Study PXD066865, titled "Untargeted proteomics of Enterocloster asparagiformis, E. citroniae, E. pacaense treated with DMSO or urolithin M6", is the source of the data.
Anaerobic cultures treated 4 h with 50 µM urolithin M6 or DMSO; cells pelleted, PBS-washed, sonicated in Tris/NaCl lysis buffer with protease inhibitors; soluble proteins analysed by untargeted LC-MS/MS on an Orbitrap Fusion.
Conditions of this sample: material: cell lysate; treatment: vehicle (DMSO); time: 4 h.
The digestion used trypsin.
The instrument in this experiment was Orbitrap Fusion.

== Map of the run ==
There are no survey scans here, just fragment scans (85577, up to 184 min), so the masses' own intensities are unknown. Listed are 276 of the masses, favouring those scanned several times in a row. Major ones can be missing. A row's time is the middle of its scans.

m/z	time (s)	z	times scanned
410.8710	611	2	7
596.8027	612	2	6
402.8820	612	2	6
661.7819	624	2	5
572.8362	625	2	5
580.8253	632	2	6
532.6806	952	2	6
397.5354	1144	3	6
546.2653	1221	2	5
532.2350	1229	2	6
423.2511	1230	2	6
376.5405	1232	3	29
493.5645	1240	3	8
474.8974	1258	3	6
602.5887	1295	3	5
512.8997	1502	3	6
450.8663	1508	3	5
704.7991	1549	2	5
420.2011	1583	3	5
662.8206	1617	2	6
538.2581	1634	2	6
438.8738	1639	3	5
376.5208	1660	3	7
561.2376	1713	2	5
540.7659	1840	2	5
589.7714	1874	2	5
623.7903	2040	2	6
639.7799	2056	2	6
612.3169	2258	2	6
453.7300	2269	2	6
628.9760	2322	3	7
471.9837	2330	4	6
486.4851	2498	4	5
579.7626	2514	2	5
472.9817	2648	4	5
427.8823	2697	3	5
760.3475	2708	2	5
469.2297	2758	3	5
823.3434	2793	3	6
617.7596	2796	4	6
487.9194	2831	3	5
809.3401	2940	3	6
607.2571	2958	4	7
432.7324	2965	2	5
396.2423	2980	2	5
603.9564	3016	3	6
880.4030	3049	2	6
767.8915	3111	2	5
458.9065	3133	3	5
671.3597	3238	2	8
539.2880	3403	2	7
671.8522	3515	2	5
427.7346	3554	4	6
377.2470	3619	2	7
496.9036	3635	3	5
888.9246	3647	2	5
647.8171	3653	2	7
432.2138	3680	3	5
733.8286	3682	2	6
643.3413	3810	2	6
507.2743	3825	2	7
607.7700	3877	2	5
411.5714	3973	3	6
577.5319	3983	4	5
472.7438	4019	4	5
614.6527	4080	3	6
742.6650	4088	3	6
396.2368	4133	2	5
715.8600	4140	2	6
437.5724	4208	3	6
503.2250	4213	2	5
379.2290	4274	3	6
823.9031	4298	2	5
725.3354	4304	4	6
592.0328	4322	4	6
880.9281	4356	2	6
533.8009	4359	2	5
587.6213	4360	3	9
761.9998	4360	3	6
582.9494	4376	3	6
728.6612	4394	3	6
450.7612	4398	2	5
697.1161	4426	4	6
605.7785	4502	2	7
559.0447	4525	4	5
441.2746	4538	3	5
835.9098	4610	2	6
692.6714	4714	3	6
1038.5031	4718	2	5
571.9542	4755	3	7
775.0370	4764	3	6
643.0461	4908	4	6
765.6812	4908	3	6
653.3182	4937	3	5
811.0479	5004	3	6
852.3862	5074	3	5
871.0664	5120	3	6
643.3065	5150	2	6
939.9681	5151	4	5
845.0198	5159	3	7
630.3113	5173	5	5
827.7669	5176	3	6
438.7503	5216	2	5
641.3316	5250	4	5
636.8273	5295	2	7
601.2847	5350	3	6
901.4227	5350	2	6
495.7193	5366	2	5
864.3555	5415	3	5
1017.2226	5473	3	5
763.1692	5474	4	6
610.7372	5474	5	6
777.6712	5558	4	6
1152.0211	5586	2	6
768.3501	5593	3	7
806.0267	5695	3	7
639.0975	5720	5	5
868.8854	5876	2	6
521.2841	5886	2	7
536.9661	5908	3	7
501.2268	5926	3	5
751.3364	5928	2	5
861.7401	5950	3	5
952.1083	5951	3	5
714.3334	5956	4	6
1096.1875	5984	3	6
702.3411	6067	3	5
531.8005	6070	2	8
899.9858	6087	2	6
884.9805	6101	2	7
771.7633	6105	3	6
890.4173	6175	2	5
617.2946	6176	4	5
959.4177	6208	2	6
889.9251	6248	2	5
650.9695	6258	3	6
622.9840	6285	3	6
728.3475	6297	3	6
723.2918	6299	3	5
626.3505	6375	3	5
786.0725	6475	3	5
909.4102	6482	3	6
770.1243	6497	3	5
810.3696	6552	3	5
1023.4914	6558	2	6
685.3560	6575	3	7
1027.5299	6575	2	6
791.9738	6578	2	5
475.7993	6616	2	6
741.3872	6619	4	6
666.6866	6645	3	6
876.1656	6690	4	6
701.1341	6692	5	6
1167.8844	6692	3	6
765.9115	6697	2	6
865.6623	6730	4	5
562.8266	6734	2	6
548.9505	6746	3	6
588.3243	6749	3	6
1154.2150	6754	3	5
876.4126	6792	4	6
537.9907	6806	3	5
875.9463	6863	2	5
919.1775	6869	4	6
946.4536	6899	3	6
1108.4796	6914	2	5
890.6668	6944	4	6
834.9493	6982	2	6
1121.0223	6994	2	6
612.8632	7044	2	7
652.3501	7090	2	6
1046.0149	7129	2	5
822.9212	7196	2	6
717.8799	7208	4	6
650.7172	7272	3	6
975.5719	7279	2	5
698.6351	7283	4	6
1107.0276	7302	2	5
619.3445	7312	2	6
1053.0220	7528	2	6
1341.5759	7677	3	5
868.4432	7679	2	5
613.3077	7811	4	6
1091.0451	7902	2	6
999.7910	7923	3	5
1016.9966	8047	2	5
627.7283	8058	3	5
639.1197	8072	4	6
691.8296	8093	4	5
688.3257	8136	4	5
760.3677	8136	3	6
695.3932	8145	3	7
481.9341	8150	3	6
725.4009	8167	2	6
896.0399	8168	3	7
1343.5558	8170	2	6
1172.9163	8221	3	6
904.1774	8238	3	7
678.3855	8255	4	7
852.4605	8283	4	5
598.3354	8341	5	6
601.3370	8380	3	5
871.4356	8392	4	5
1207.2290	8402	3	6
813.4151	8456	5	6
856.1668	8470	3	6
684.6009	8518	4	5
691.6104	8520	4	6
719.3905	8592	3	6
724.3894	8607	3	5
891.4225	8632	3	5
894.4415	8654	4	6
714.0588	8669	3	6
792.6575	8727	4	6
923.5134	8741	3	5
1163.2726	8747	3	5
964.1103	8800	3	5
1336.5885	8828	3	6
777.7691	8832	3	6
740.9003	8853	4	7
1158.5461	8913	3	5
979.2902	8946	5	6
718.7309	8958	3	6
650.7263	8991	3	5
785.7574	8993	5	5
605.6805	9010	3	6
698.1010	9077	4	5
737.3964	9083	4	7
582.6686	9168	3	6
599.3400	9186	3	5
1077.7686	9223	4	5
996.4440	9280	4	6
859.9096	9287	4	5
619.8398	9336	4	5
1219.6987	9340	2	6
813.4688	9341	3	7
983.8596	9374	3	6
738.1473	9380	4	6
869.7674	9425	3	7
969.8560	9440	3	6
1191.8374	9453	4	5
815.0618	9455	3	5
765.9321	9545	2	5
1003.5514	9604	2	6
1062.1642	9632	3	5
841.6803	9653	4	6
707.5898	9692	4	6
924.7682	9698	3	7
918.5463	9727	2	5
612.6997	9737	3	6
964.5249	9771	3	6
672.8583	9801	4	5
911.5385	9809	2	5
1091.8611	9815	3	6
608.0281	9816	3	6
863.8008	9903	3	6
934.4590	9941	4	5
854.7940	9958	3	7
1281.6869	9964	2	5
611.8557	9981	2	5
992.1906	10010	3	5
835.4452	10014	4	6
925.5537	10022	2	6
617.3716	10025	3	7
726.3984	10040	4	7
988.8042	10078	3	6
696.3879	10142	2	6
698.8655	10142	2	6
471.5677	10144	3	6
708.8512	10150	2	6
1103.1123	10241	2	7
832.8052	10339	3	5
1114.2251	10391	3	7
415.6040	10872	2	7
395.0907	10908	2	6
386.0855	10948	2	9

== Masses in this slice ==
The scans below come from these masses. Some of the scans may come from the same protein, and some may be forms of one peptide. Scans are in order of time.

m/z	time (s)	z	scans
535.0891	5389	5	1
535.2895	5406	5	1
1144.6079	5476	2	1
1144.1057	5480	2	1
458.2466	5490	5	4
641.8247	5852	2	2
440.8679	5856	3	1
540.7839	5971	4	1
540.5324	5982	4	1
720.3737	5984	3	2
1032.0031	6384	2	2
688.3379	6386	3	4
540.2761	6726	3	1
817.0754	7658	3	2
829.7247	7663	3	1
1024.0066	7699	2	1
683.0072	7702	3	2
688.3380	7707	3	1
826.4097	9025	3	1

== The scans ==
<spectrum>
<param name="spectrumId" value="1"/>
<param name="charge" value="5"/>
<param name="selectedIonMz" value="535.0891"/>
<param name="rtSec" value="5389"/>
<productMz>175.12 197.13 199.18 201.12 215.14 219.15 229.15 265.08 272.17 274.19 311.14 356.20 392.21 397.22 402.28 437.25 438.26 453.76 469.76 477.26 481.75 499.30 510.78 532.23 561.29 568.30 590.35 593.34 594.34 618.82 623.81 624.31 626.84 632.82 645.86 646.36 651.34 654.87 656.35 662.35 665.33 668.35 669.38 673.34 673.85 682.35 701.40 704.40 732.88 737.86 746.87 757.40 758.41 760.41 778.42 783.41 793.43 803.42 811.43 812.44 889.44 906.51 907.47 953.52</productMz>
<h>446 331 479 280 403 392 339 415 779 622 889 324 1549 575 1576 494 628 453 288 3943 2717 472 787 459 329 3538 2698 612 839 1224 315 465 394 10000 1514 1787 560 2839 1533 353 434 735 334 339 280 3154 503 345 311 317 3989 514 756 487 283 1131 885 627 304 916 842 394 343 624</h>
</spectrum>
Assigned peaks:
ion	m/z
y(3)	402.28
y(5)	646.36
y(6)	783.41
y(6)++	392.21
y(8)	953.52
y(8)++	477.26
y(9)+++	356.20
y(10)++	590.35
y(11)++	654.87
y(12)++	704.40
b(7)	793.43
b(7)++	397.22
b(8)	906.51
b(8)++	453.76
b(9)++	510.78
b(10)++	568.30
b(11)++	632.82
b(12)++	682.35
b(13)++	746.87
b(14)++	803.42
y(4)-H2O	499.30
y(11)-H2O++	645.86
y(13)-NH3++	760.41
b(11)-H2O++	623.81
b(11)-NH3++	624.31
b(12)-H2O++	673.34
b(13)-H2O++	737.86
a(2)	201.12
TL-H2O internal	197.13
TL internal	215.14
ID: VERGTLHLNDEVEIIGIHEDVRK (0.99)

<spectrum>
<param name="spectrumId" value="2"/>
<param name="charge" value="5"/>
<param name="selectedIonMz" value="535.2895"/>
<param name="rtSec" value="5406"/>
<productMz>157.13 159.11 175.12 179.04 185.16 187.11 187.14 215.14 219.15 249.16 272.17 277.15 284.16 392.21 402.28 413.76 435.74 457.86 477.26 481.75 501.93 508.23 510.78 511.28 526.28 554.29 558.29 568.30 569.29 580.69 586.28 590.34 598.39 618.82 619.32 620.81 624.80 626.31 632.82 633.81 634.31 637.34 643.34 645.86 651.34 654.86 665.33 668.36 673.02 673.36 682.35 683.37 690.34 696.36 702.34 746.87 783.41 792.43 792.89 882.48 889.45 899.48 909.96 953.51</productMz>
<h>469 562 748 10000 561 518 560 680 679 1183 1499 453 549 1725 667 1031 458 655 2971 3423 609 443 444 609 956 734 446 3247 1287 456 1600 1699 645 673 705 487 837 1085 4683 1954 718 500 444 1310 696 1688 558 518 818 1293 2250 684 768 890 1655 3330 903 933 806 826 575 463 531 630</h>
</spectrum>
Assigned peaks:
ion	m/z
y(3)	402.28
y(6)	783.41
y(6)++	392.21
y(8)	953.51
y(8)++	477.26
y(10)++	590.34
y(11)++	654.86
b(9)++	510.78
b(10)++	568.30
b(11)++	632.82
b(12)++	682.35
b(13)++	746.87
y(11)-H2O++	645.86
b(9)++ M+1	511.28
ID: VERGTLHLNDEVEIIGIHEDVRK as its M+1 isotope (0.90)

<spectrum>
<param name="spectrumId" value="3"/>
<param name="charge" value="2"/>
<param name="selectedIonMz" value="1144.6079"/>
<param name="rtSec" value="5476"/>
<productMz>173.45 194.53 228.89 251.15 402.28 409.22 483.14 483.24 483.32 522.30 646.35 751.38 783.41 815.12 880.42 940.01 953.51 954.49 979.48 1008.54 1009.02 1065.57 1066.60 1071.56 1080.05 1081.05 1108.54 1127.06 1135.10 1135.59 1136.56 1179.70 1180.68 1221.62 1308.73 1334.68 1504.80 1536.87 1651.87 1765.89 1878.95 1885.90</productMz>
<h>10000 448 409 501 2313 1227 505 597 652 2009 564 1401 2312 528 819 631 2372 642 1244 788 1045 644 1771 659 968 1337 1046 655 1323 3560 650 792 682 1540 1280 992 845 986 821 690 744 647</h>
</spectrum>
Assigned peaks:
ion	m/z
y(3)	402.28
y(5)	646.35
y(6)	783.41
y(8)	953.51
y(9)	1066.60
y(10)	1179.70
y(11)	1308.73
y(13)	1536.87
y(14)	1651.87
y(15)	1765.89
y(16)++	940.01
y(17)++	1008.54
b(4)	409.22
b(5)	522.30
b(7)	751.38
b(8)	880.42
b(9)	979.48
b(10)	1108.54
b(11)	1221.62
b(12)	1334.68
b(14)	1504.80
b(17)	1885.90
prec-H2O++	1135.10
prec-NH3++	1135.59
LH internal	251.15
ID: GTLHLNDEVEIIGIHEDVRK as its M+1 isotope (0.99)

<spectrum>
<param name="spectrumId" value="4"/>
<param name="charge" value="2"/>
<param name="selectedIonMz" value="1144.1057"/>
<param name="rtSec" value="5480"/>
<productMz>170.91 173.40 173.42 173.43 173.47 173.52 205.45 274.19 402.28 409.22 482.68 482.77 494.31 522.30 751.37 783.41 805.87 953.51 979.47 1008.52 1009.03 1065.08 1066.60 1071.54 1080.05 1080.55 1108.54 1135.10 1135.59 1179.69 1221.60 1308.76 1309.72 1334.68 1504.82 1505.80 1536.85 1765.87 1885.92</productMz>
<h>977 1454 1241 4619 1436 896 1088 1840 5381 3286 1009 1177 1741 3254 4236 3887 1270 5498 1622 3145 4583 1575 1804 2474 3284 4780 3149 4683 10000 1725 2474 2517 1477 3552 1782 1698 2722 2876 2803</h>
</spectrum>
Compared with scan 1, the neutral mass is about 384.21 Da lighter. The peaks in common include that scan's y(3), y(6) and y(8). Shifted by that mass: that scan's b(7) to 409.22 (b(4) here), b(8) to 522.30 (b(5) here).
Assigned peaks:
ion	m/z
y(3)	402.28
y(6)	783.41
y(8)	953.51
y(9)	1066.60
y(10)	1179.69
y(13)	1536.85
y(17)++	1008.52
y(18)++	1065.08
b(4)	409.22
b(5)	522.30
b(7)	751.37
b(9)	979.47
b(10)	1108.54
b(11)	1221.60
b(12)	1334.68
b(14)	1504.82
b(17)	1885.92
a(5)	494.31
prec-H2O++	1135.10
prec-NH3++	1135.59
y(17)++ M+1	1009.03
ID: GTLHLNDEVEIIGIHEDVRK (0.99)

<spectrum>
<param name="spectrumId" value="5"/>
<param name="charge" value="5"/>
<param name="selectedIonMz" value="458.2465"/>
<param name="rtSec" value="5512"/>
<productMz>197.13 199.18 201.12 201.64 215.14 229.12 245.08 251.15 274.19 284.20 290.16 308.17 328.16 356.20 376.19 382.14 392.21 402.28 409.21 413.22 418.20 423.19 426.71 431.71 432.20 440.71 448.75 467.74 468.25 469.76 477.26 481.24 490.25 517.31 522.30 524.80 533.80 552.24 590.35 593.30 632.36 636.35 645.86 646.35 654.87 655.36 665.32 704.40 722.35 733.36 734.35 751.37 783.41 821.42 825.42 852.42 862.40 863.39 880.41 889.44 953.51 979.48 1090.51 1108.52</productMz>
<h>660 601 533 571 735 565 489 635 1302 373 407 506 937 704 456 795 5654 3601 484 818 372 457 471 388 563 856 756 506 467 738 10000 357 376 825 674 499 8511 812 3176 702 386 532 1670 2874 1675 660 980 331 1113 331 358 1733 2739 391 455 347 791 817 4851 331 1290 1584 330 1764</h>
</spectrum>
The same neutral mass as scan 4, in a different charge state. The peaks in common include that scan's b(4), b(5), b(7), b(9), b(10), y(3), y(6) and y(8).
Assigned peaks:
ion	m/z
y(3)	402.28
y(3)++	201.64
y(4)	517.31
y(5)	646.35
y(6)	783.41
y(6)++	392.21
y(7)++	448.75
y(8)	953.51
y(8)++	477.26
y(9)++	533.80
y(9)+++	356.20
y(10)++	590.35
y(11)++	654.87
y(12)++	704.40
b(4)	409.21
b(5)	522.30
b(6)	636.35
b(7)	751.37
b(7)++	376.19
b(8)	880.41
b(8)++	440.71
b(9)	979.48
b(9)++	490.25
b(10)	1108.52
y(8)-H2O++	468.25
y(9)-H2O++	524.80
y(11)-H2O++	645.86
b(7)-H2O	733.36
b(7)-NH3	734.35
b(8)-H2O	862.40
b(8)-NH3	863.39
b(8)-H2O++	431.71
b(8)-NH3++	432.20
b(9)-H2O++	481.24
b(10)-H2O	1090.51
a(8)	852.42
TL-H2O internal	197.13
EV-CO internal	201.12
TL internal	215.14
EV internal	229.12
DE internal	245.08
LH internal	251.15
IIG internal	284.20
GIH internal	308.17
HED internal	382.14
ID: GTLHLNDEVEIIGIHEDVRK (0.99)

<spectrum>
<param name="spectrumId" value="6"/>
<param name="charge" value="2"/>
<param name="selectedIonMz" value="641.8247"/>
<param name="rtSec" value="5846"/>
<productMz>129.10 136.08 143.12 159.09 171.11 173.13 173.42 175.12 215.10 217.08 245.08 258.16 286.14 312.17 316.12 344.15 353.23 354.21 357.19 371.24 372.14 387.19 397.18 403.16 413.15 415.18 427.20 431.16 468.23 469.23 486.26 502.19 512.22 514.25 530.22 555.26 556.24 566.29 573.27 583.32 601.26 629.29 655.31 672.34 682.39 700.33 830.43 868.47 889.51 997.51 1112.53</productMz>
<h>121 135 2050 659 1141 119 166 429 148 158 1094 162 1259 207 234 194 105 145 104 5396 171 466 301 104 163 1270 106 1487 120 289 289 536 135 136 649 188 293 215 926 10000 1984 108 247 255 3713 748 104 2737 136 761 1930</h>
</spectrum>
Assigned peaks:
ion	m/z
y(1)	175.12
y(3)	371.24
y(4)	486.26
y(5)	583.32
y(6)	682.39
y(7)	868.47
y(8)	997.51
y(9)	1112.53
b(2)	171.11
b(3)	286.14
b(4)	415.18
b(5)	601.26
b(6)	700.33
y(3)-H2O	353.23
y(3)-NH3	354.21
y(5)-NH3	566.29
a(2)	143.12
a(4)	387.19
a(5)	573.27
a(6)	672.34
VD internal	215.10
DE-CO internal	217.08
DE internal	245.08
VDE internal	344.15
DEW-H2O internal	413.15
DEW internal	431.16
VDEW internal	530.22
imm W	159.09
ID: AVDEWVPDPVR (0.99)

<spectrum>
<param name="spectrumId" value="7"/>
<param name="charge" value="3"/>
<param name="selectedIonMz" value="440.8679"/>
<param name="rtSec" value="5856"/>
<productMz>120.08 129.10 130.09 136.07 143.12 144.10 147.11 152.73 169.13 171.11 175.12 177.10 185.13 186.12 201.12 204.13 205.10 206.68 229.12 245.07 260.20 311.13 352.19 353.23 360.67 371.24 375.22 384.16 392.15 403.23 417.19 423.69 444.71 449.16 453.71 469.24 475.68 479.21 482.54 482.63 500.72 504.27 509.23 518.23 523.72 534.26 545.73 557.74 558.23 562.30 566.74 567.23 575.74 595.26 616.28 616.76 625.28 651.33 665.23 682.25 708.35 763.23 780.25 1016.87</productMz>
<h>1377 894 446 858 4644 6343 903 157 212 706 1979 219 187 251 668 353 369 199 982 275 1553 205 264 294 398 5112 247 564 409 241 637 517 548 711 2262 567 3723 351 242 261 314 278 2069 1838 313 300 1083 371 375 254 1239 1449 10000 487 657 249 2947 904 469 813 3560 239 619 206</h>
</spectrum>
Relative to scan 6, the neutral mass is about 37.95 Da heavier. The peaks in common include scan 6's b(2), y(1) and y(3).
Assigned peaks:
ion	m/z
y(1)	175.12
y(3)	371.24
y(3)++	186.12
y(5)++	311.13
y(6)++	360.67
y(7)++	453.71
y(8)++	518.23
y(9)++	575.74
y(9)+++	384.16
y(10)++	625.28
y(10)+++	417.19
b(2)	171.11
y(3)-H2O	353.23
y(7)-H2O++	444.71
y(8)-H2O++	509.23
y(9)-H2O++	566.74
y(9)-NH3++	567.23
y(10)-H2O++	616.28
y(10)-NH3++	616.76
a(2)	143.12
DE internal	245.07
ID: AVDEWVPDPVR, carrying a calcium ion in place of two protons (+37.947 Da) at an undetermined site (0.90)

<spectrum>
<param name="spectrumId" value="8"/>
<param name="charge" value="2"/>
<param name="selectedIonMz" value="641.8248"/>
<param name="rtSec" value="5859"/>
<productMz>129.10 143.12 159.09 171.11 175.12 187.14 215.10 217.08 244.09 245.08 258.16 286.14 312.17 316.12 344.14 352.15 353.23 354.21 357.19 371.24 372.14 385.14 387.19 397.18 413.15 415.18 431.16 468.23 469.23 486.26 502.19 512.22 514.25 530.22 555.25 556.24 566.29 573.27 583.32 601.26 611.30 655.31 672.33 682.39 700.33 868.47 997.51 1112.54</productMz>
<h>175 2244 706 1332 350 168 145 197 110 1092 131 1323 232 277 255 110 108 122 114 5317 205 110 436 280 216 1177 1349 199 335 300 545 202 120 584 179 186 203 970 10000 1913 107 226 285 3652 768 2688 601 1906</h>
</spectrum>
Same precursor as scan 6 and at about the same time. Recurring here: that scan's y(1), y(3), y(4), y(5), y(6), y(7), y(8) and y(9).
Assigned peaks:
ion	m/z
y(1)	175.12
y(3)	371.24
y(4)	486.26
y(5)	583.32
y(6)	682.39
y(7)	868.47
y(8)	997.51
y(9)	1112.54
b(2)	171.11
b(3)	286.14
b(4)	415.18
b(5)	601.26
b(6)	700.33
y(3)-H2O	353.23
y(3)-NH3	354.21
y(5)-NH3	566.29
a(2)	143.12
a(4)	387.19
a(5)	573.27
a(6)	672.33
VD internal	215.10
DE-CO internal	217.08
DE internal	245.08
VDE internal	344.14
DEW-H2O internal	413.15
DEW internal	431.16
VDEW internal	530.22
imm W	159.09
ID: AVDEWVPDPVR (0.99)

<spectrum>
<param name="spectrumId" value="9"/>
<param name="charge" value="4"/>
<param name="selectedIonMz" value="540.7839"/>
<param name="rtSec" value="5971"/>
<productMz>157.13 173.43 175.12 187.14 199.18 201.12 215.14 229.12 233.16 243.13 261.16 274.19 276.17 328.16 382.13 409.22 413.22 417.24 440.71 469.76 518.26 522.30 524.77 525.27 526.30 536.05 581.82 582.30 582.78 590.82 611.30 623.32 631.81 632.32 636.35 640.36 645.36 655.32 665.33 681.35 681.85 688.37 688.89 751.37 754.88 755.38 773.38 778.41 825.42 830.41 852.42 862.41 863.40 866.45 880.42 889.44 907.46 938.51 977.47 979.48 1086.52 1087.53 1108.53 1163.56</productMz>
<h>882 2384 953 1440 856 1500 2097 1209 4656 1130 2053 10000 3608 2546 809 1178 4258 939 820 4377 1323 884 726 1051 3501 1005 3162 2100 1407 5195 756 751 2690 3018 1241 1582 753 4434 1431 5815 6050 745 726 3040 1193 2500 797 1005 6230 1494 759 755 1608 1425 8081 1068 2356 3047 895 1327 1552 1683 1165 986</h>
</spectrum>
Assigned peaks:
ion	m/z
y(1)	175.12
y(2)	274.19
y(4)	518.26
y(5)	655.32
y(5)++	328.16
y(7)	825.42
y(7)++	413.22
y(8)	938.51
y(8)++	469.76
y(9)++	526.30
y(10)++	590.82
y(11)++	640.36
b(4)	409.22
b(5)	522.30
b(6)	636.35
b(7)	751.37
b(8)	880.42
b(8)++	440.71
b(9)	979.48
b(10)	1108.53
y(10)-H2O++	581.82
b(8)-H2O	862.41
b(8)-NH3	863.40
a(8)	852.42
TL-CO internal	187.14
EV-CO internal	201.12
TL internal	215.14
EV internal	229.12
EI internal	243.13
HED internal	382.13
ID: GTLHLNDEVEIIGIHEDVR as its M+1 isotope (0.99)

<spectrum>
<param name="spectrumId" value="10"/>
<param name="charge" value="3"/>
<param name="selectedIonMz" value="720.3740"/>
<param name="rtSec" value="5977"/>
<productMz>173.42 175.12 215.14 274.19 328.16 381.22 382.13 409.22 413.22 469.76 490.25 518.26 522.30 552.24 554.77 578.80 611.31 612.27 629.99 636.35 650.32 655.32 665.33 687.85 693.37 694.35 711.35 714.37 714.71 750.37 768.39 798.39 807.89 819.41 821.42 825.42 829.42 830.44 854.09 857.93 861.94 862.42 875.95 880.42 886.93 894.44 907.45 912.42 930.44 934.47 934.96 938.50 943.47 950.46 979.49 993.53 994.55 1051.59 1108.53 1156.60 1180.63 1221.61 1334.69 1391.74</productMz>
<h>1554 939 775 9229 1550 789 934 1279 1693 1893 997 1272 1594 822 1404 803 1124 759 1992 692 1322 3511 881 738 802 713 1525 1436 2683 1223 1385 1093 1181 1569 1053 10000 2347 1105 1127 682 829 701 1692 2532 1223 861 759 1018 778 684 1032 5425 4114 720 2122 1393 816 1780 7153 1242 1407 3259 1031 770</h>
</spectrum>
Against scan 5, the neutral mass is about 128.10 Da lighter. The peaks in common include scan 5's b(4), b(5), b(6), b(8), b(9), b(9)++ and b(10). Shifted by that mass, divided by the ion's charge: that scan's y(3) to 274.19 (y(2) here), y(5) to 518.26 (y(4) here), y(6) to 655.32 (y(5) here), y(6)++ to 328.16 (y(5)++ here), y(8) to 825.42 (y(7) here).
Assigned peaks:
ion	m/z
y(1)	175.12
y(2)	274.19
y(4)	518.26
y(5)	655.32
y(5)++	328.16
y(6)	768.39
y(7)	825.42
y(7)++	413.22
y(8)	938.50
y(8)++	469.76
y(9)	1051.59
y(10)	1180.63
y(14)++	819.41
y(15)++	875.95
y(16)+++	629.99
b(4)	409.22
b(5)	522.30
b(6)	636.35
b(8)	880.42
b(9)	979.49
b(9)++	490.25
b(10)	1108.53
b(10)++	554.77
b(11)	1221.61
b(11)++	611.31
b(12)	1334.69
b(15)++	821.42
b(17)++	943.47
b(13)-NH3++	687.85
b(17)-H2O++	934.47
b(17)-NH3++	934.96
a(4)	381.22
prec-H2O+++	714.37
prec-NH3+++	714.71
TL internal	215.14
HED internal	382.13
ID: GTLHLNDEVEIIGIHEDVR (0.99)

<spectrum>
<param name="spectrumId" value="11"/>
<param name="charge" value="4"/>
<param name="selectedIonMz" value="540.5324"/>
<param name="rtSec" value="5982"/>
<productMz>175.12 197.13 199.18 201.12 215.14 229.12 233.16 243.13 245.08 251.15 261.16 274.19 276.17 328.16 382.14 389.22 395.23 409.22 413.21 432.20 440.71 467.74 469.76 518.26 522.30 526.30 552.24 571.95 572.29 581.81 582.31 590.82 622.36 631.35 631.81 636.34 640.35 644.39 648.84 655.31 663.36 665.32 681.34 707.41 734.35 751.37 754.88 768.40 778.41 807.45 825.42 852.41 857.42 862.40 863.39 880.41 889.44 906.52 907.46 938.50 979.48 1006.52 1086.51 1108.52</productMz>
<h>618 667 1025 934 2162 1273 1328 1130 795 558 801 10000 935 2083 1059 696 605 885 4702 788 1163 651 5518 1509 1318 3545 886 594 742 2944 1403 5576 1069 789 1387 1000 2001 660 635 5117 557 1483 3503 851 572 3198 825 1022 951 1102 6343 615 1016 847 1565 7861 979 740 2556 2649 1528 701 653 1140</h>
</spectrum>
The same neutral mass as scan 10, in a different charge state and at about the same time. Recurring here: that scan's y(4), y(5), y(5)++, y(6), y(7), y(7)++, y(8) and y(8)++.
Assigned peaks:
ion	m/z
y(1)	175.12
y(2)	274.19
y(3)	389.22
y(4)	518.26
y(5)	655.31
y(5)++	328.16
y(6)	768.40
y(7)	825.42
y(7)++	413.21
y(8)	938.50
y(8)++	469.76
y(9)++	526.30
y(10)++	590.82
y(11)++	640.35
b(4)	409.22
b(5)	522.30
b(6)	636.34
b(7)	751.37
b(8)	880.41
b(8)++	440.71
b(9)	979.48
b(10)	1108.52
y(10)-H2O++	581.81
y(10)-NH3++	582.31
y(11)-H2O++	631.35
b(8)-H2O	862.40
b(8)-NH3	863.39
b(8)-NH3++	432.20
a(8)	852.41
TL-H2O internal	197.13
EV-CO internal	201.12
TL internal	215.14
EV internal	229.12
EI internal	243.13
DE internal	245.08
LH internal	251.15
HED internal	382.14
ID: GTLHLNDEVEIIGIHEDVR (0.99)

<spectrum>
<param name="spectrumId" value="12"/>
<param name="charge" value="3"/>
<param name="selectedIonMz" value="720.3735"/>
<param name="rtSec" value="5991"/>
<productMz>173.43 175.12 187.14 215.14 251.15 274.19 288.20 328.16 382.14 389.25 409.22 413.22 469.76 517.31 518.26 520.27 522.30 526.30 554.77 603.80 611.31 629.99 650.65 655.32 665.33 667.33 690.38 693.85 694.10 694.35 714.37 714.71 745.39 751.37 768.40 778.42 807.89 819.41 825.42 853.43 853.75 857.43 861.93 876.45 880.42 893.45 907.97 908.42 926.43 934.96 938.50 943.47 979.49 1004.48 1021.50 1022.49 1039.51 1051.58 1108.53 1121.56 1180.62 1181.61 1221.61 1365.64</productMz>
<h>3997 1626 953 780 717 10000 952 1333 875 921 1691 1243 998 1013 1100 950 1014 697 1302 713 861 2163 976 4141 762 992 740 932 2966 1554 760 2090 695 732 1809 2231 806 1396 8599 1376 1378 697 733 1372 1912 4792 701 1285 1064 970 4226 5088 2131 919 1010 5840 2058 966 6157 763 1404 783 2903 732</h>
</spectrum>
The same precursor as scan 10 and at about the same time. Recurring here: scan 10's y(6), y(7), y(7)++, y(8), y(8)++, y(10), y(14)++ and y(16)+++.
Assigned peaks:
ion	m/z
y(1)	175.12
y(2)	274.19
y(4)	518.26
y(5)	655.32
y(5)++	328.16
y(6)	768.40
y(7)	825.42
y(7)++	413.22
y(8)	938.50
y(8)++	469.76
y(9)++	526.30
y(10)	1180.62
y(14)++	819.41
y(16)+++	629.99
b(4)	409.22
b(5)	522.30
b(7)	751.37
b(8)	880.42
b(9)	979.49
b(10)	1108.53
b(10)++	554.77
b(11)	1221.61
b(11)++	611.31
b(17)++	943.47
b(17)-NH3++	934.96
prec-H2O+++	714.37
TL-CO internal	187.14
TL internal	215.14
LH internal	251.15
HED internal	382.14
ID: GTLHLNDEVEIIGIHEDVR (0.99)
Probably co-isolated: EGYVAKYDLVEDGGFQTIR (3+), giving y(2) 288.20, y(3) 389.25, y(4) 517.31, y(7) 778.42, y(8) 893.45, b(8) 926.43, y(9) 1022.49, b(9) 1039.51, y(10) 1121.56

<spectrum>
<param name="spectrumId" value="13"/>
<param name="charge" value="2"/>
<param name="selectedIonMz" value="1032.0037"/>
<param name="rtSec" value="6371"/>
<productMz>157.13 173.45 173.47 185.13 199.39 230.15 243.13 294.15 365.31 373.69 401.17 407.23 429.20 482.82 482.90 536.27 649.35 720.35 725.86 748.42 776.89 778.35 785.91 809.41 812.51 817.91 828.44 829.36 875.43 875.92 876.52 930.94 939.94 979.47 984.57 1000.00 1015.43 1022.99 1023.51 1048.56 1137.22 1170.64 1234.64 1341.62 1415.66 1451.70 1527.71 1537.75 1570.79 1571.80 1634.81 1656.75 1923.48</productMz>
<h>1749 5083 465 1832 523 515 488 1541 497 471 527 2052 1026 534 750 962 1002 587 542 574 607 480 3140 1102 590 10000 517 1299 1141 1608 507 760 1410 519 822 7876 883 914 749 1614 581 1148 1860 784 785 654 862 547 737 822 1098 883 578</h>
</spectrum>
Assigned peaks:
ion	m/z
y(2)	294.15
y(3)	407.23
y(4)	536.27
y(5)	649.35
y(6)	748.42
y(7)	876.52
y(9)	1048.56
y(10)	1234.64
y(12)++	725.86
y(13)	1537.75
y(14)	1634.81
y(14)++	817.91
y(15)++	875.43
y(16)++	939.94
b(2)	185.13
b(4)	429.20
b(8)	829.36
b(9)	1015.43
b(14)	1527.71
b(15)	1656.75
y(2)-CH4SO	230.15
y(7)-CH4SO	812.51
y(9)-CH4SO	984.57
y(10)-CH4SO	1170.64
y(14)-CH4SO++	785.91
y(14)-NH3++	809.41
y(16)-H2O++	930.94
a(2)	157.13
prec-CH4SO++	1000.00
prec-H2O++	1022.99
prec-NH3++	1023.51
LE internal	243.13
y(15)++ M+1	875.92
ID: ALEDPSSEWGDKVLELM[Oxidation]K (0.99)

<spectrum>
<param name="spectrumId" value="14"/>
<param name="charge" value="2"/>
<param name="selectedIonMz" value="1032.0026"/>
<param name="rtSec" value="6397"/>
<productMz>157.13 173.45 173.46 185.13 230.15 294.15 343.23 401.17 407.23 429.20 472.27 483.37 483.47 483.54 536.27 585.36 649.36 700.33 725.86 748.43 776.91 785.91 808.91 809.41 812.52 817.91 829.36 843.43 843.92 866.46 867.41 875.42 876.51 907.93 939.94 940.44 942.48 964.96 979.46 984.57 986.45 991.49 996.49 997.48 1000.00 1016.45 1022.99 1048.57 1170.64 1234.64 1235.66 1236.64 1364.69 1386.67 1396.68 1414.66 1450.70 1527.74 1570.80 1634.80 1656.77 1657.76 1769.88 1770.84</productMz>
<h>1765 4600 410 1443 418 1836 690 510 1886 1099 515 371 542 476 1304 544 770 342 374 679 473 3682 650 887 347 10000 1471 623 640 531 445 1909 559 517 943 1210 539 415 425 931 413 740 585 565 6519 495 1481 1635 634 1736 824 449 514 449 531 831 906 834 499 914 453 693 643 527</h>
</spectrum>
The same precursor as scan 13 and at about the same time. Recurring here: that scan's y(7), y(9), y(10), y(12)++, y(14), y(14)++, y(15)++ and y(16)++.
Assigned peaks:
ion	m/z
y(2)	294.15
y(3)	407.23
y(4)	536.27
y(5)	649.36
y(6)	748.43
y(7)	876.51
y(9)	1048.57
y(10)	1234.64
y(12)++	725.86
y(14)	1634.80
y(14)++	817.91
y(15)++	875.42
y(16)++	939.94
y(17)++	996.49
b(2)	185.13
b(4)	429.20
b(8)	829.36
b(13)	1414.66
b(14)	1527.74
b(15)	1656.77
y(2)-CH4SO	230.15
y(3)-CH4SO	343.23
y(5)-CH4SO	585.36
y(7)-CH4SO	812.52
y(9)-CH4SO	984.57
y(10)-CH4SO	1170.64
y(14)-CH4SO++	785.91
y(14)-H2O++	808.91
a(2)	157.13
prec-CH4SO++	1000.00
prec-H2O++	1022.99
PSSE internal	401.17
y(14)-H2O++ M+1	809.41
y(16)++ M+1	940.44
b(15) M+1	1657.76
ID: ALEDPSSEWGDKVLELM[Oxidation]K (0.99)

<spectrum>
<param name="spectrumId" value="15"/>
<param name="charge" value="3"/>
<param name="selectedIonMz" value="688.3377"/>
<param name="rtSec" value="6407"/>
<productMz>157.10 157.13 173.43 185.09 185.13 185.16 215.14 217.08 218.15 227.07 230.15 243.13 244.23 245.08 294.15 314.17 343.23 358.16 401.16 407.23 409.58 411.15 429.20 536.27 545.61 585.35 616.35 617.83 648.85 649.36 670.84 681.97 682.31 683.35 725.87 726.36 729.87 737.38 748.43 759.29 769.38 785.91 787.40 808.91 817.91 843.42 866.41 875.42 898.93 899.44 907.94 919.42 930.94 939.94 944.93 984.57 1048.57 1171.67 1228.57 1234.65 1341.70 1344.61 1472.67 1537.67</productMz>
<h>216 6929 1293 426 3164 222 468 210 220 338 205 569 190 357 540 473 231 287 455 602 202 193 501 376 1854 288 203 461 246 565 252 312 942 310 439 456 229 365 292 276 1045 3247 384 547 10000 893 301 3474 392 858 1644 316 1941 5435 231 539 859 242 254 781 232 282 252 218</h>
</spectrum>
The same neutral mass as scan 14, in a different charge state and at about the same time. The peaks in common include that scan's y(5), y(6), y(9), y(10), y(12)++, y(14)++, y(15)++ and y(16)++.
Assigned peaks:
ion	m/z
y(2)	294.15
y(3)	407.23
y(4)	536.27
y(5)	649.36
y(6)	748.43
y(9)	1048.57
y(10)	1234.65
y(10)++	617.83
y(12)++	725.87
y(13)++	769.38
y(14)++	817.91
y(15)++	875.42
y(16)++	939.94
b(2)	185.13
b(3)	314.17
b(4)	429.20
y(2)-CH4SO	230.15
y(3)-CH4SO	343.23
y(9)-CH4SO	984.57
y(13)-CH4SO++	737.38
y(14)-CH4SO++	785.91
y(14)-H2O++	808.91
y(15)-CH4SO++	843.42
y(15)-H2O++	866.41
y(16)-CH4SO++	907.94
y(16)-H2O++	930.94
a(2)	157.13
PS-CO internal	157.10
PS internal	185.09
LE-CO internal	215.14
SE internal	217.08
ED-H2O internal	227.07
LE internal	243.13
ED internal	245.08
PSSE internal	401.16
ID: ALEDPSSEWGDKVLELM[Oxidation]K (0.99)

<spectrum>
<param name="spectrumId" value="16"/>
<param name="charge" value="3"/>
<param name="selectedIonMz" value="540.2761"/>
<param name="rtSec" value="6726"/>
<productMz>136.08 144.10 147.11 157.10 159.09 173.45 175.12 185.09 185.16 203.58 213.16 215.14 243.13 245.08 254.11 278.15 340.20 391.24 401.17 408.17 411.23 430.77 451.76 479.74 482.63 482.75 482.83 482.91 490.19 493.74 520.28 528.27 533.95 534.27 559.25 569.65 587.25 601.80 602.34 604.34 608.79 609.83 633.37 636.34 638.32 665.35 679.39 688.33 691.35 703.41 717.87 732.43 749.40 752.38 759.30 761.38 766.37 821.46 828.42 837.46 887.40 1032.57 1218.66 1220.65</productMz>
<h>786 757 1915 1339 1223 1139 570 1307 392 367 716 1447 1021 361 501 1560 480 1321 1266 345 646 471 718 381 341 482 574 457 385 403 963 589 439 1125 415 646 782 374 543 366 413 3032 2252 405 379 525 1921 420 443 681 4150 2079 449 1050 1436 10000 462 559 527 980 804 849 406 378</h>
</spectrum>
Assigned peaks:
ion	m/z
y(1)	147.11
y(2)	278.15
y(3)	391.24
y(4)	520.28
y(5)	633.37
y(6)	732.43
y(7)++	430.77
y(9)	1032.57
y(10)	1218.66
y(10)++	609.83
y(12)++	717.87
y(13)++	761.38
b(2)	185.09
b(4)	401.17
b(5)	587.25
b(7)	759.30
b(8)	887.40
y(11)-H2O++	665.35
y(13)-H2O++	752.38
b(3)-H2O	254.11
a(2)	157.10
a(5)	559.25
prec-H2O+++	534.27
VL-CO internal	185.16
VL internal	213.16
LE-CO internal	215.14
LE internal	243.13
SSEW internal	490.19
imm W	159.09
ID: PSSEWGDKVLELMK (0.99)

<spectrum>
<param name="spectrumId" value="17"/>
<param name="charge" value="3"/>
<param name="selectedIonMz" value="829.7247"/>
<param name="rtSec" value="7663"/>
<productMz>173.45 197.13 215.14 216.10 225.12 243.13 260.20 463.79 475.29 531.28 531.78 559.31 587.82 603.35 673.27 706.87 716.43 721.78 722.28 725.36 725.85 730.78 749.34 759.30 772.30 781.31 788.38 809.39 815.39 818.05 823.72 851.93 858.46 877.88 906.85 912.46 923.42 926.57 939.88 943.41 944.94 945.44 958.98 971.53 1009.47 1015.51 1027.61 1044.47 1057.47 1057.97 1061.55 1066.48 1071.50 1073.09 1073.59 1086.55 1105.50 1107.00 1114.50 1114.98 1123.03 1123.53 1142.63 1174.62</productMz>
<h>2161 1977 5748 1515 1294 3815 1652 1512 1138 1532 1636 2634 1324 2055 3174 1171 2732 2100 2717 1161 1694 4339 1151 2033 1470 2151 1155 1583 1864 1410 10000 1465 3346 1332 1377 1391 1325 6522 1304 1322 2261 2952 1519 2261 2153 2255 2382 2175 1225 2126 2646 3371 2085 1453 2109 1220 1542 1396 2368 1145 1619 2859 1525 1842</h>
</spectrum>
Assigned peaks:
ion	m/z
y(2)	260.20
y(5)	475.29
y(6)	603.35
y(7)	716.43
y(9)	926.57
y(9)++	463.79
y(10)	1027.61
y(11)	1142.63
y(14)++	725.36
y(17)++	944.94
y(18)++	1009.47
y(19)++	1066.48
y(20)++	1123.03
b(2)	243.13
y(19)-H2O++	1057.47
y(19)-NH3++	1057.97
y(20)-NH3++	1114.50
b(2)-H2O	225.12
a(2)	215.14
prec-H2O+++	823.72
GSA internal	216.10
y(17)++ M+1	945.44
y(20)++ M+1	1123.53
ID: ELLNEYEFPGDDTPIIQGSALK with a calcium ion in place of two protons (+37.947 Da); the site is not settled (0.90)

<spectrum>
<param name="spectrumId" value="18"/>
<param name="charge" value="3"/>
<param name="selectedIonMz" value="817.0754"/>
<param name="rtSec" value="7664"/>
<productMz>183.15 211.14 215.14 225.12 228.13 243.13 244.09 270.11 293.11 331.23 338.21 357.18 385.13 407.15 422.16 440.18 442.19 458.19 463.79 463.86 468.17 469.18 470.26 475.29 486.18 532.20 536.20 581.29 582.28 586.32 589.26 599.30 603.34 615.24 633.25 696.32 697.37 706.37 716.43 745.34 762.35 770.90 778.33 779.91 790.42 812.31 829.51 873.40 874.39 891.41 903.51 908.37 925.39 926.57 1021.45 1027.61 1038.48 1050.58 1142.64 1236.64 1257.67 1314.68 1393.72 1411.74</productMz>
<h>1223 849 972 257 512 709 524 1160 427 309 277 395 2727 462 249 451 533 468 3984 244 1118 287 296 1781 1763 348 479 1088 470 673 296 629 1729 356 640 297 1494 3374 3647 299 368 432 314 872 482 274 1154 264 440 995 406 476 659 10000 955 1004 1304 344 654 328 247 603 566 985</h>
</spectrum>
Compared with scan 17, the neutral mass is about 37.95 Da lighter. Recurring here: that scan's b(2), y(5), y(6), y(7), y(9), y(9)++, y(10) and y(11). Shifted by that mass, divided by the ion's charge: scan 17's y(14)++ to 706.37.
Assigned peaks:
ion	m/z
y(3)	331.23
y(5)	475.29
y(6)	603.34
y(7)	716.43
y(8)	829.51
y(9)	926.57
y(9)++	463.79
y(10)	1027.61
y(11)	1142.64
y(12)	1257.67
y(13)	1314.68
y(14)	1411.74
y(14)++	706.37
y(15)++	779.91
b(2)	243.13
b(4)	470.26
b(5)	599.30
b(7)	891.41
b(8)	1038.48
y(6)-NH3	586.32
y(14)-H2O	1393.72
y(14)-H2O++	697.37
y(15)-H2O++	770.90
b(2)-H2O	225.12
b(3)-H2O	338.21
b(5)-H2O	581.29
b(6)-NH3	745.34
b(7)-H2O	873.40
b(7)-NH3	874.39
b(8)-NH3	1021.45
a(2)	215.14
PI-CO internal	183.15
PI internal	211.14
LN internal	228.13
NE internal	244.09
PGD internal	270.11
EY internal	293.11
LNE internal	357.18
PGDD internal	385.13
NEY internal	407.15
EYE internal	422.16
YEF internal	440.18
PGDDT internal	486.18
NEYE internal	536.20
ID: ELLNEYEFPGDDTPIIQGSALK (0.99)

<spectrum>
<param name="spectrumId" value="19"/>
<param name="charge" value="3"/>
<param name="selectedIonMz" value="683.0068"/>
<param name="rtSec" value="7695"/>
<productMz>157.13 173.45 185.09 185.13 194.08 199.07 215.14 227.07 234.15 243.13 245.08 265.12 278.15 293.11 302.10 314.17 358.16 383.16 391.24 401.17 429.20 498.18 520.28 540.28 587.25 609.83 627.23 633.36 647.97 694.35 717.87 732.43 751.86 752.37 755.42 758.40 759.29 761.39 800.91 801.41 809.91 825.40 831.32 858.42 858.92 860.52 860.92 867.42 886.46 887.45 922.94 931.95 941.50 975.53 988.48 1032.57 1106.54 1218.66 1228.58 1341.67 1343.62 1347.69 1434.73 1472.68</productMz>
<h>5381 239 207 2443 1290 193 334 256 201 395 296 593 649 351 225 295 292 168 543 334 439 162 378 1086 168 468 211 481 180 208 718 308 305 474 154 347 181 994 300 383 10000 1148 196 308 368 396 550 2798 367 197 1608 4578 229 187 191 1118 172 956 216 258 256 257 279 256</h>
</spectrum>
Against scan 14, this peptide measures about 15.99 Da lighter. The peaks in common include that scan's b(2) and b(4). Shifted by that mass: scan 14's y(2) to 278.15, y(3) to 391.24, y(4) to 520.28, y(5) to 633.36, y(6) to 732.43.
Assigned peaks:
ion	m/z
y(2)	278.15
y(3)	391.24
y(4)	520.28
y(5)	633.36
y(6)	732.43
y(7)	860.52
y(9)	1032.57
y(10)	1218.66
y(10)++	609.83
y(11)	1347.69
y(12)	1434.73
y(12)++	717.87
y(13)++	761.39
y(14)++	809.91
y(15)++	867.42
y(16)++	931.95
y(17)++	988.48
b(2)	185.13
b(3)	314.17
b(4)	429.20
y(13)-H2O++	752.37
y(14)-H2O++	800.91
y(15)-H2O++	858.42
y(15)-NH3++	858.92
y(16)-H2O++	922.94
a(2)	157.13
PS internal	185.09
LE-CO internal	215.14
ED-H2O internal	227.07
LE internal	243.13
ED internal	245.08
LED internal	358.16
PSSE internal	401.17
PSSEW internal	587.25
y(14)-H2O++ M+1	801.41
ID: ALEDPSSEWGDKVLELMK (0.99)

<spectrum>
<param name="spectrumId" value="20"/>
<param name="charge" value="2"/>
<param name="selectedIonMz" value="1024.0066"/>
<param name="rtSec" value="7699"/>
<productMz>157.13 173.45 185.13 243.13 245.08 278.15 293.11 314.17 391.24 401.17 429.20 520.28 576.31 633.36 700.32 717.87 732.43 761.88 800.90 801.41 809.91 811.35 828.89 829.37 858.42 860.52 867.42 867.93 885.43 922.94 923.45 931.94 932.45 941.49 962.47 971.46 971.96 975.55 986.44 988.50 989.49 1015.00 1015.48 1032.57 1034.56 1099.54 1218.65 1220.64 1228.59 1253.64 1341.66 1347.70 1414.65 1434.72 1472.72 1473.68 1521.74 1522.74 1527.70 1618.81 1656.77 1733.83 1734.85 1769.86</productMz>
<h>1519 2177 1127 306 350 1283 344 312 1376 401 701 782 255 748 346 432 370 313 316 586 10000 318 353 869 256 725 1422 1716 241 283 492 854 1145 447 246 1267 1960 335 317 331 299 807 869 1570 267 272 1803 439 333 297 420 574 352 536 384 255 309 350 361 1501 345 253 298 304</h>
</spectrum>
The same neutral mass as scan 19, at another charge and at about the same time. Shared peaks include that scan's y(10), y(11), y(12), y(12)++, y(14)++, y(15)++, y(16)++ and y(17)++.
Assigned peaks:
ion	m/z
y(2)	278.15
y(3)	391.24
y(4)	520.28
y(5)	633.36
y(6)	732.43
y(7)	860.52
y(8)	975.55
y(9)	1032.57
y(10)	1218.65
y(11)	1347.70
y(12)	1434.72
y(12)++	717.87
y(14)	1618.81
y(14)++	809.91
y(15)	1733.83
y(15)++	867.42
y(16)++	931.94
y(17)++	988.50
b(2)	185.13
b(3)	314.17
b(4)	429.20
b(7)	700.32
b(8)	829.37
b(13)	1414.65
b(15)	1656.77
b(15)++	828.89
b(16)	1769.86
b(16)++	885.43
y(14)-H2O++	800.90
y(15)-H2O++	858.42
y(16)-H2O++	922.94
b(8)-H2O	811.35
a(2)	157.13
prec-H2O++	1015.00
LE internal	243.13
ED internal	245.08
PSSE internal	401.17
y(14)-H2O++ M+1	801.41
y(15)++ M+1	867.93
y(16)++ M+1	932.45
ID: ALEDPSSEWGDKVLELMK (0.99)

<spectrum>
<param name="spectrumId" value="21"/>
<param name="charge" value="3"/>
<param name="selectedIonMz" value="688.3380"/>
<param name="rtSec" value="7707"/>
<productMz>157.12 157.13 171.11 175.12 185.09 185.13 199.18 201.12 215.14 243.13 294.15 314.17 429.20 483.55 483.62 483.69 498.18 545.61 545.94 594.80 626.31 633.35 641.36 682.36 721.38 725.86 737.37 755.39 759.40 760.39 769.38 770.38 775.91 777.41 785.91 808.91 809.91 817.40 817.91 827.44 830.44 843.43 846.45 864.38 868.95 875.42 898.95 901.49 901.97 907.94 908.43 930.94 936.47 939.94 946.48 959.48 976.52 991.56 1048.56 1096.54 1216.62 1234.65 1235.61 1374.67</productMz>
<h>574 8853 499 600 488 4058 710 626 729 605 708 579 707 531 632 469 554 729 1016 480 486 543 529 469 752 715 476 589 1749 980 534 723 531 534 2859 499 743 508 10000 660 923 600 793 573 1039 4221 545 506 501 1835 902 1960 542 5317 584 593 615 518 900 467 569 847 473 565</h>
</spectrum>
The same neutral mass as scan 13, in a different charge state, but 22 min later. Recurring here: that scan's b(4), y(2), y(9), y(10), y(12)++, y(14)++, y(15)++ and y(16)++.
Assigned peaks:
ion	m/z
y(2)	294.15
y(8)	991.56
y(9)	1048.56
y(10)	1234.65
y(11)++	682.36
y(12)++	725.86
y(13)++	769.38
y(14)++	817.91
y(15)++	875.42
y(16)++	939.94
b(2)	185.13
b(3)	314.17
b(4)	429.20
y(10)-H2O	1216.62
y(13)-H2O++	760.39
y(14)-CH4SO++	785.91
y(14)-H2O++	808.91
y(16)-CH4SO++	907.94
y(16)-H2O++	930.94
a(2)	157.13
PS internal	185.09
LE-CO internal	215.14
LE internal	243.13
ID: ALEDPSSEWGDKVLELM[Oxidation]K (0.99)

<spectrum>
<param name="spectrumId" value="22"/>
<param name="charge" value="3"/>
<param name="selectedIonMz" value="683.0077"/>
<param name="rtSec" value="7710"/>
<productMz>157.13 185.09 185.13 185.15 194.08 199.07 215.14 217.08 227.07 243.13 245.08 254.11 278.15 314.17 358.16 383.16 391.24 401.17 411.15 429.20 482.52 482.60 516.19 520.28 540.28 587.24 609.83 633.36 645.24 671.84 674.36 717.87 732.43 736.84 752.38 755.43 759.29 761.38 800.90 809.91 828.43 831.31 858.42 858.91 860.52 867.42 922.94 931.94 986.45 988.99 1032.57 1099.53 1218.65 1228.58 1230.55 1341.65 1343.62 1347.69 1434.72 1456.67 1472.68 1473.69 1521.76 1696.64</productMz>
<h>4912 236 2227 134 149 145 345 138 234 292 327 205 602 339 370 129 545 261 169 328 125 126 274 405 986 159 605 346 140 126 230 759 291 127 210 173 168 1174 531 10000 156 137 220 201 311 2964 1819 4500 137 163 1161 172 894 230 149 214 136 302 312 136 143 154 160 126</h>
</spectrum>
The same neutral mass as scan 20, at another charge and at about the same time. Recurring here: that scan's y(9), y(10), y(11), y(12), y(12)++, y(14)++, y(15)++ and y(16)++.
Assigned peaks:
ion	m/z
y(2)	278.15
y(3)	391.24
y(4)	520.28
y(5)	633.36
y(6)	732.43
y(7)	860.52
y(9)	1032.57
y(10)	1218.65
y(10)++	609.83
y(11)	1347.69
y(11)++	674.36
y(12)	1434.72
y(12)++	717.87
y(13)	1521.76
y(13)++	761.38
y(14)++	809.91
y(15)++	867.42
y(16)++	931.94
b(2)	185.13
b(3)	314.17
b(4)	429.20
y(13)-H2O++	752.38
y(14)-H2O++	800.90
y(15)-H2O++	858.42
y(15)-NH3++	858.91
y(16)-H2O++	922.94
a(2)	157.13
PS internal	185.09
SE-H2O internal	199.07
LE-CO internal	215.14
SE internal	217.08
ED-H2O internal	227.07
LE internal	243.13
ED internal	245.08
LED internal	358.16
PSSE internal	401.17
PSSEW internal	587.24
ID: ALEDPSSEWGDKVLELMK (0.99)

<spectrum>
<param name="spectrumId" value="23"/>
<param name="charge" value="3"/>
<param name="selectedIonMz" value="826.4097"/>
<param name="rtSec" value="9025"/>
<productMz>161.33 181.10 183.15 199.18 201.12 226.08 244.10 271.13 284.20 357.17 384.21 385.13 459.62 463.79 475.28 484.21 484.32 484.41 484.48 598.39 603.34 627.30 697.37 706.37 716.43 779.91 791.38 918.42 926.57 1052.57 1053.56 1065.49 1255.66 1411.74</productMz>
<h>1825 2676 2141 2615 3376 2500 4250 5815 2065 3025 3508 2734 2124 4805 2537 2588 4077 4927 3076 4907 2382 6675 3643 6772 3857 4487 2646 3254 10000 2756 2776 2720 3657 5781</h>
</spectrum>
Assigned peaks:
ion	m/z
y(5)	475.28
y(6)	603.34
y(7)	716.43
y(9)	926.57
y(9)++	463.79
y(14)	1411.74
y(14)++	706.37
y(15)++	779.91
b(2)	271.13
b(3)	384.21
b(5)	627.30
y(4)-NH3++	201.12
y(14)-H2O++	697.37
LNE internal	357.17
ID: [Formyl]-ELLNEYEFPGDDTPIIQGSALK (0.40)

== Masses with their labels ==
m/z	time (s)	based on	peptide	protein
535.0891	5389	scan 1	VERGTLHLNDEVEIIGIHEDVRK	tuf
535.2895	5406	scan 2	VERGTLHLNDEVEIIGIHEDVRK as its M+1 isotope	tuf
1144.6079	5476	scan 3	GTLHLNDEVEIIGIHEDVRK as its M+1 isotope	tuf
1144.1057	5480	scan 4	GTLHLNDEVEIIGIHEDVRK	tuf
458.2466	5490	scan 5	GTLHLNDEVEIIGIHEDVRK	tuf
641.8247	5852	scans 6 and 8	AVDEWVPDPVR	tuf
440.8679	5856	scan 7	AVDEWVPDPVR, carrying a calcium ion in place of two protons (+37.947 Da) at an undetermined site	tuf
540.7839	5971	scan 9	GTLHLNDEVEIIGIHEDVR as its M+1 isotope	tuf
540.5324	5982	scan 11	GTLHLNDEVEIIGIHEDVR	tuf
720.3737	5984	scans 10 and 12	GTLHLNDEVEIIGIHEDVR	tuf
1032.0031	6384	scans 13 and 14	ALEDPSSEWGDKVLELM[Oxidation]K	tuf
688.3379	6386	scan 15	ALEDPSSEWGDKVLELM[Oxidation]K	tuf
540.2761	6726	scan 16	PSSEWGDKVLELMK	tuf
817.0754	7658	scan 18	ELLNEYEFPGDDTPIIQGSALK	tuf
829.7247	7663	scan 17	ELLNEYEFPGDDTPIIQGSALK plus a calcium ion in place of two protons (+37.947 Da), site not determined	tuf
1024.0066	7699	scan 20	ALEDPSSEWGDKVLELMK	tuf
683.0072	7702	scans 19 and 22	ALEDPSSEWGDKVLELMK	tuf
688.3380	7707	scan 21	ALEDPSSEWGDKVLELM[Oxidation]K	tuf
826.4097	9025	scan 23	[Formyl]-ELLNEYEFPGDDTPIIQGSALK (only a guess)	tuf, if the peptide is right

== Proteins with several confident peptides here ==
- Scans 1, 2, 3, 4, 5, 6, 7, 8, 9, 10, 11, 12, 13, 14, 15, 16, 17, 18, 19, 20, 21 and 22: 7 peptides of Elongation factor Tu (tuf, A0A3E2VS70, Enterocloster citroniae). These scans cover residues 157-207 and 234-256 of its 397 residues. Scan 23 may belong here too.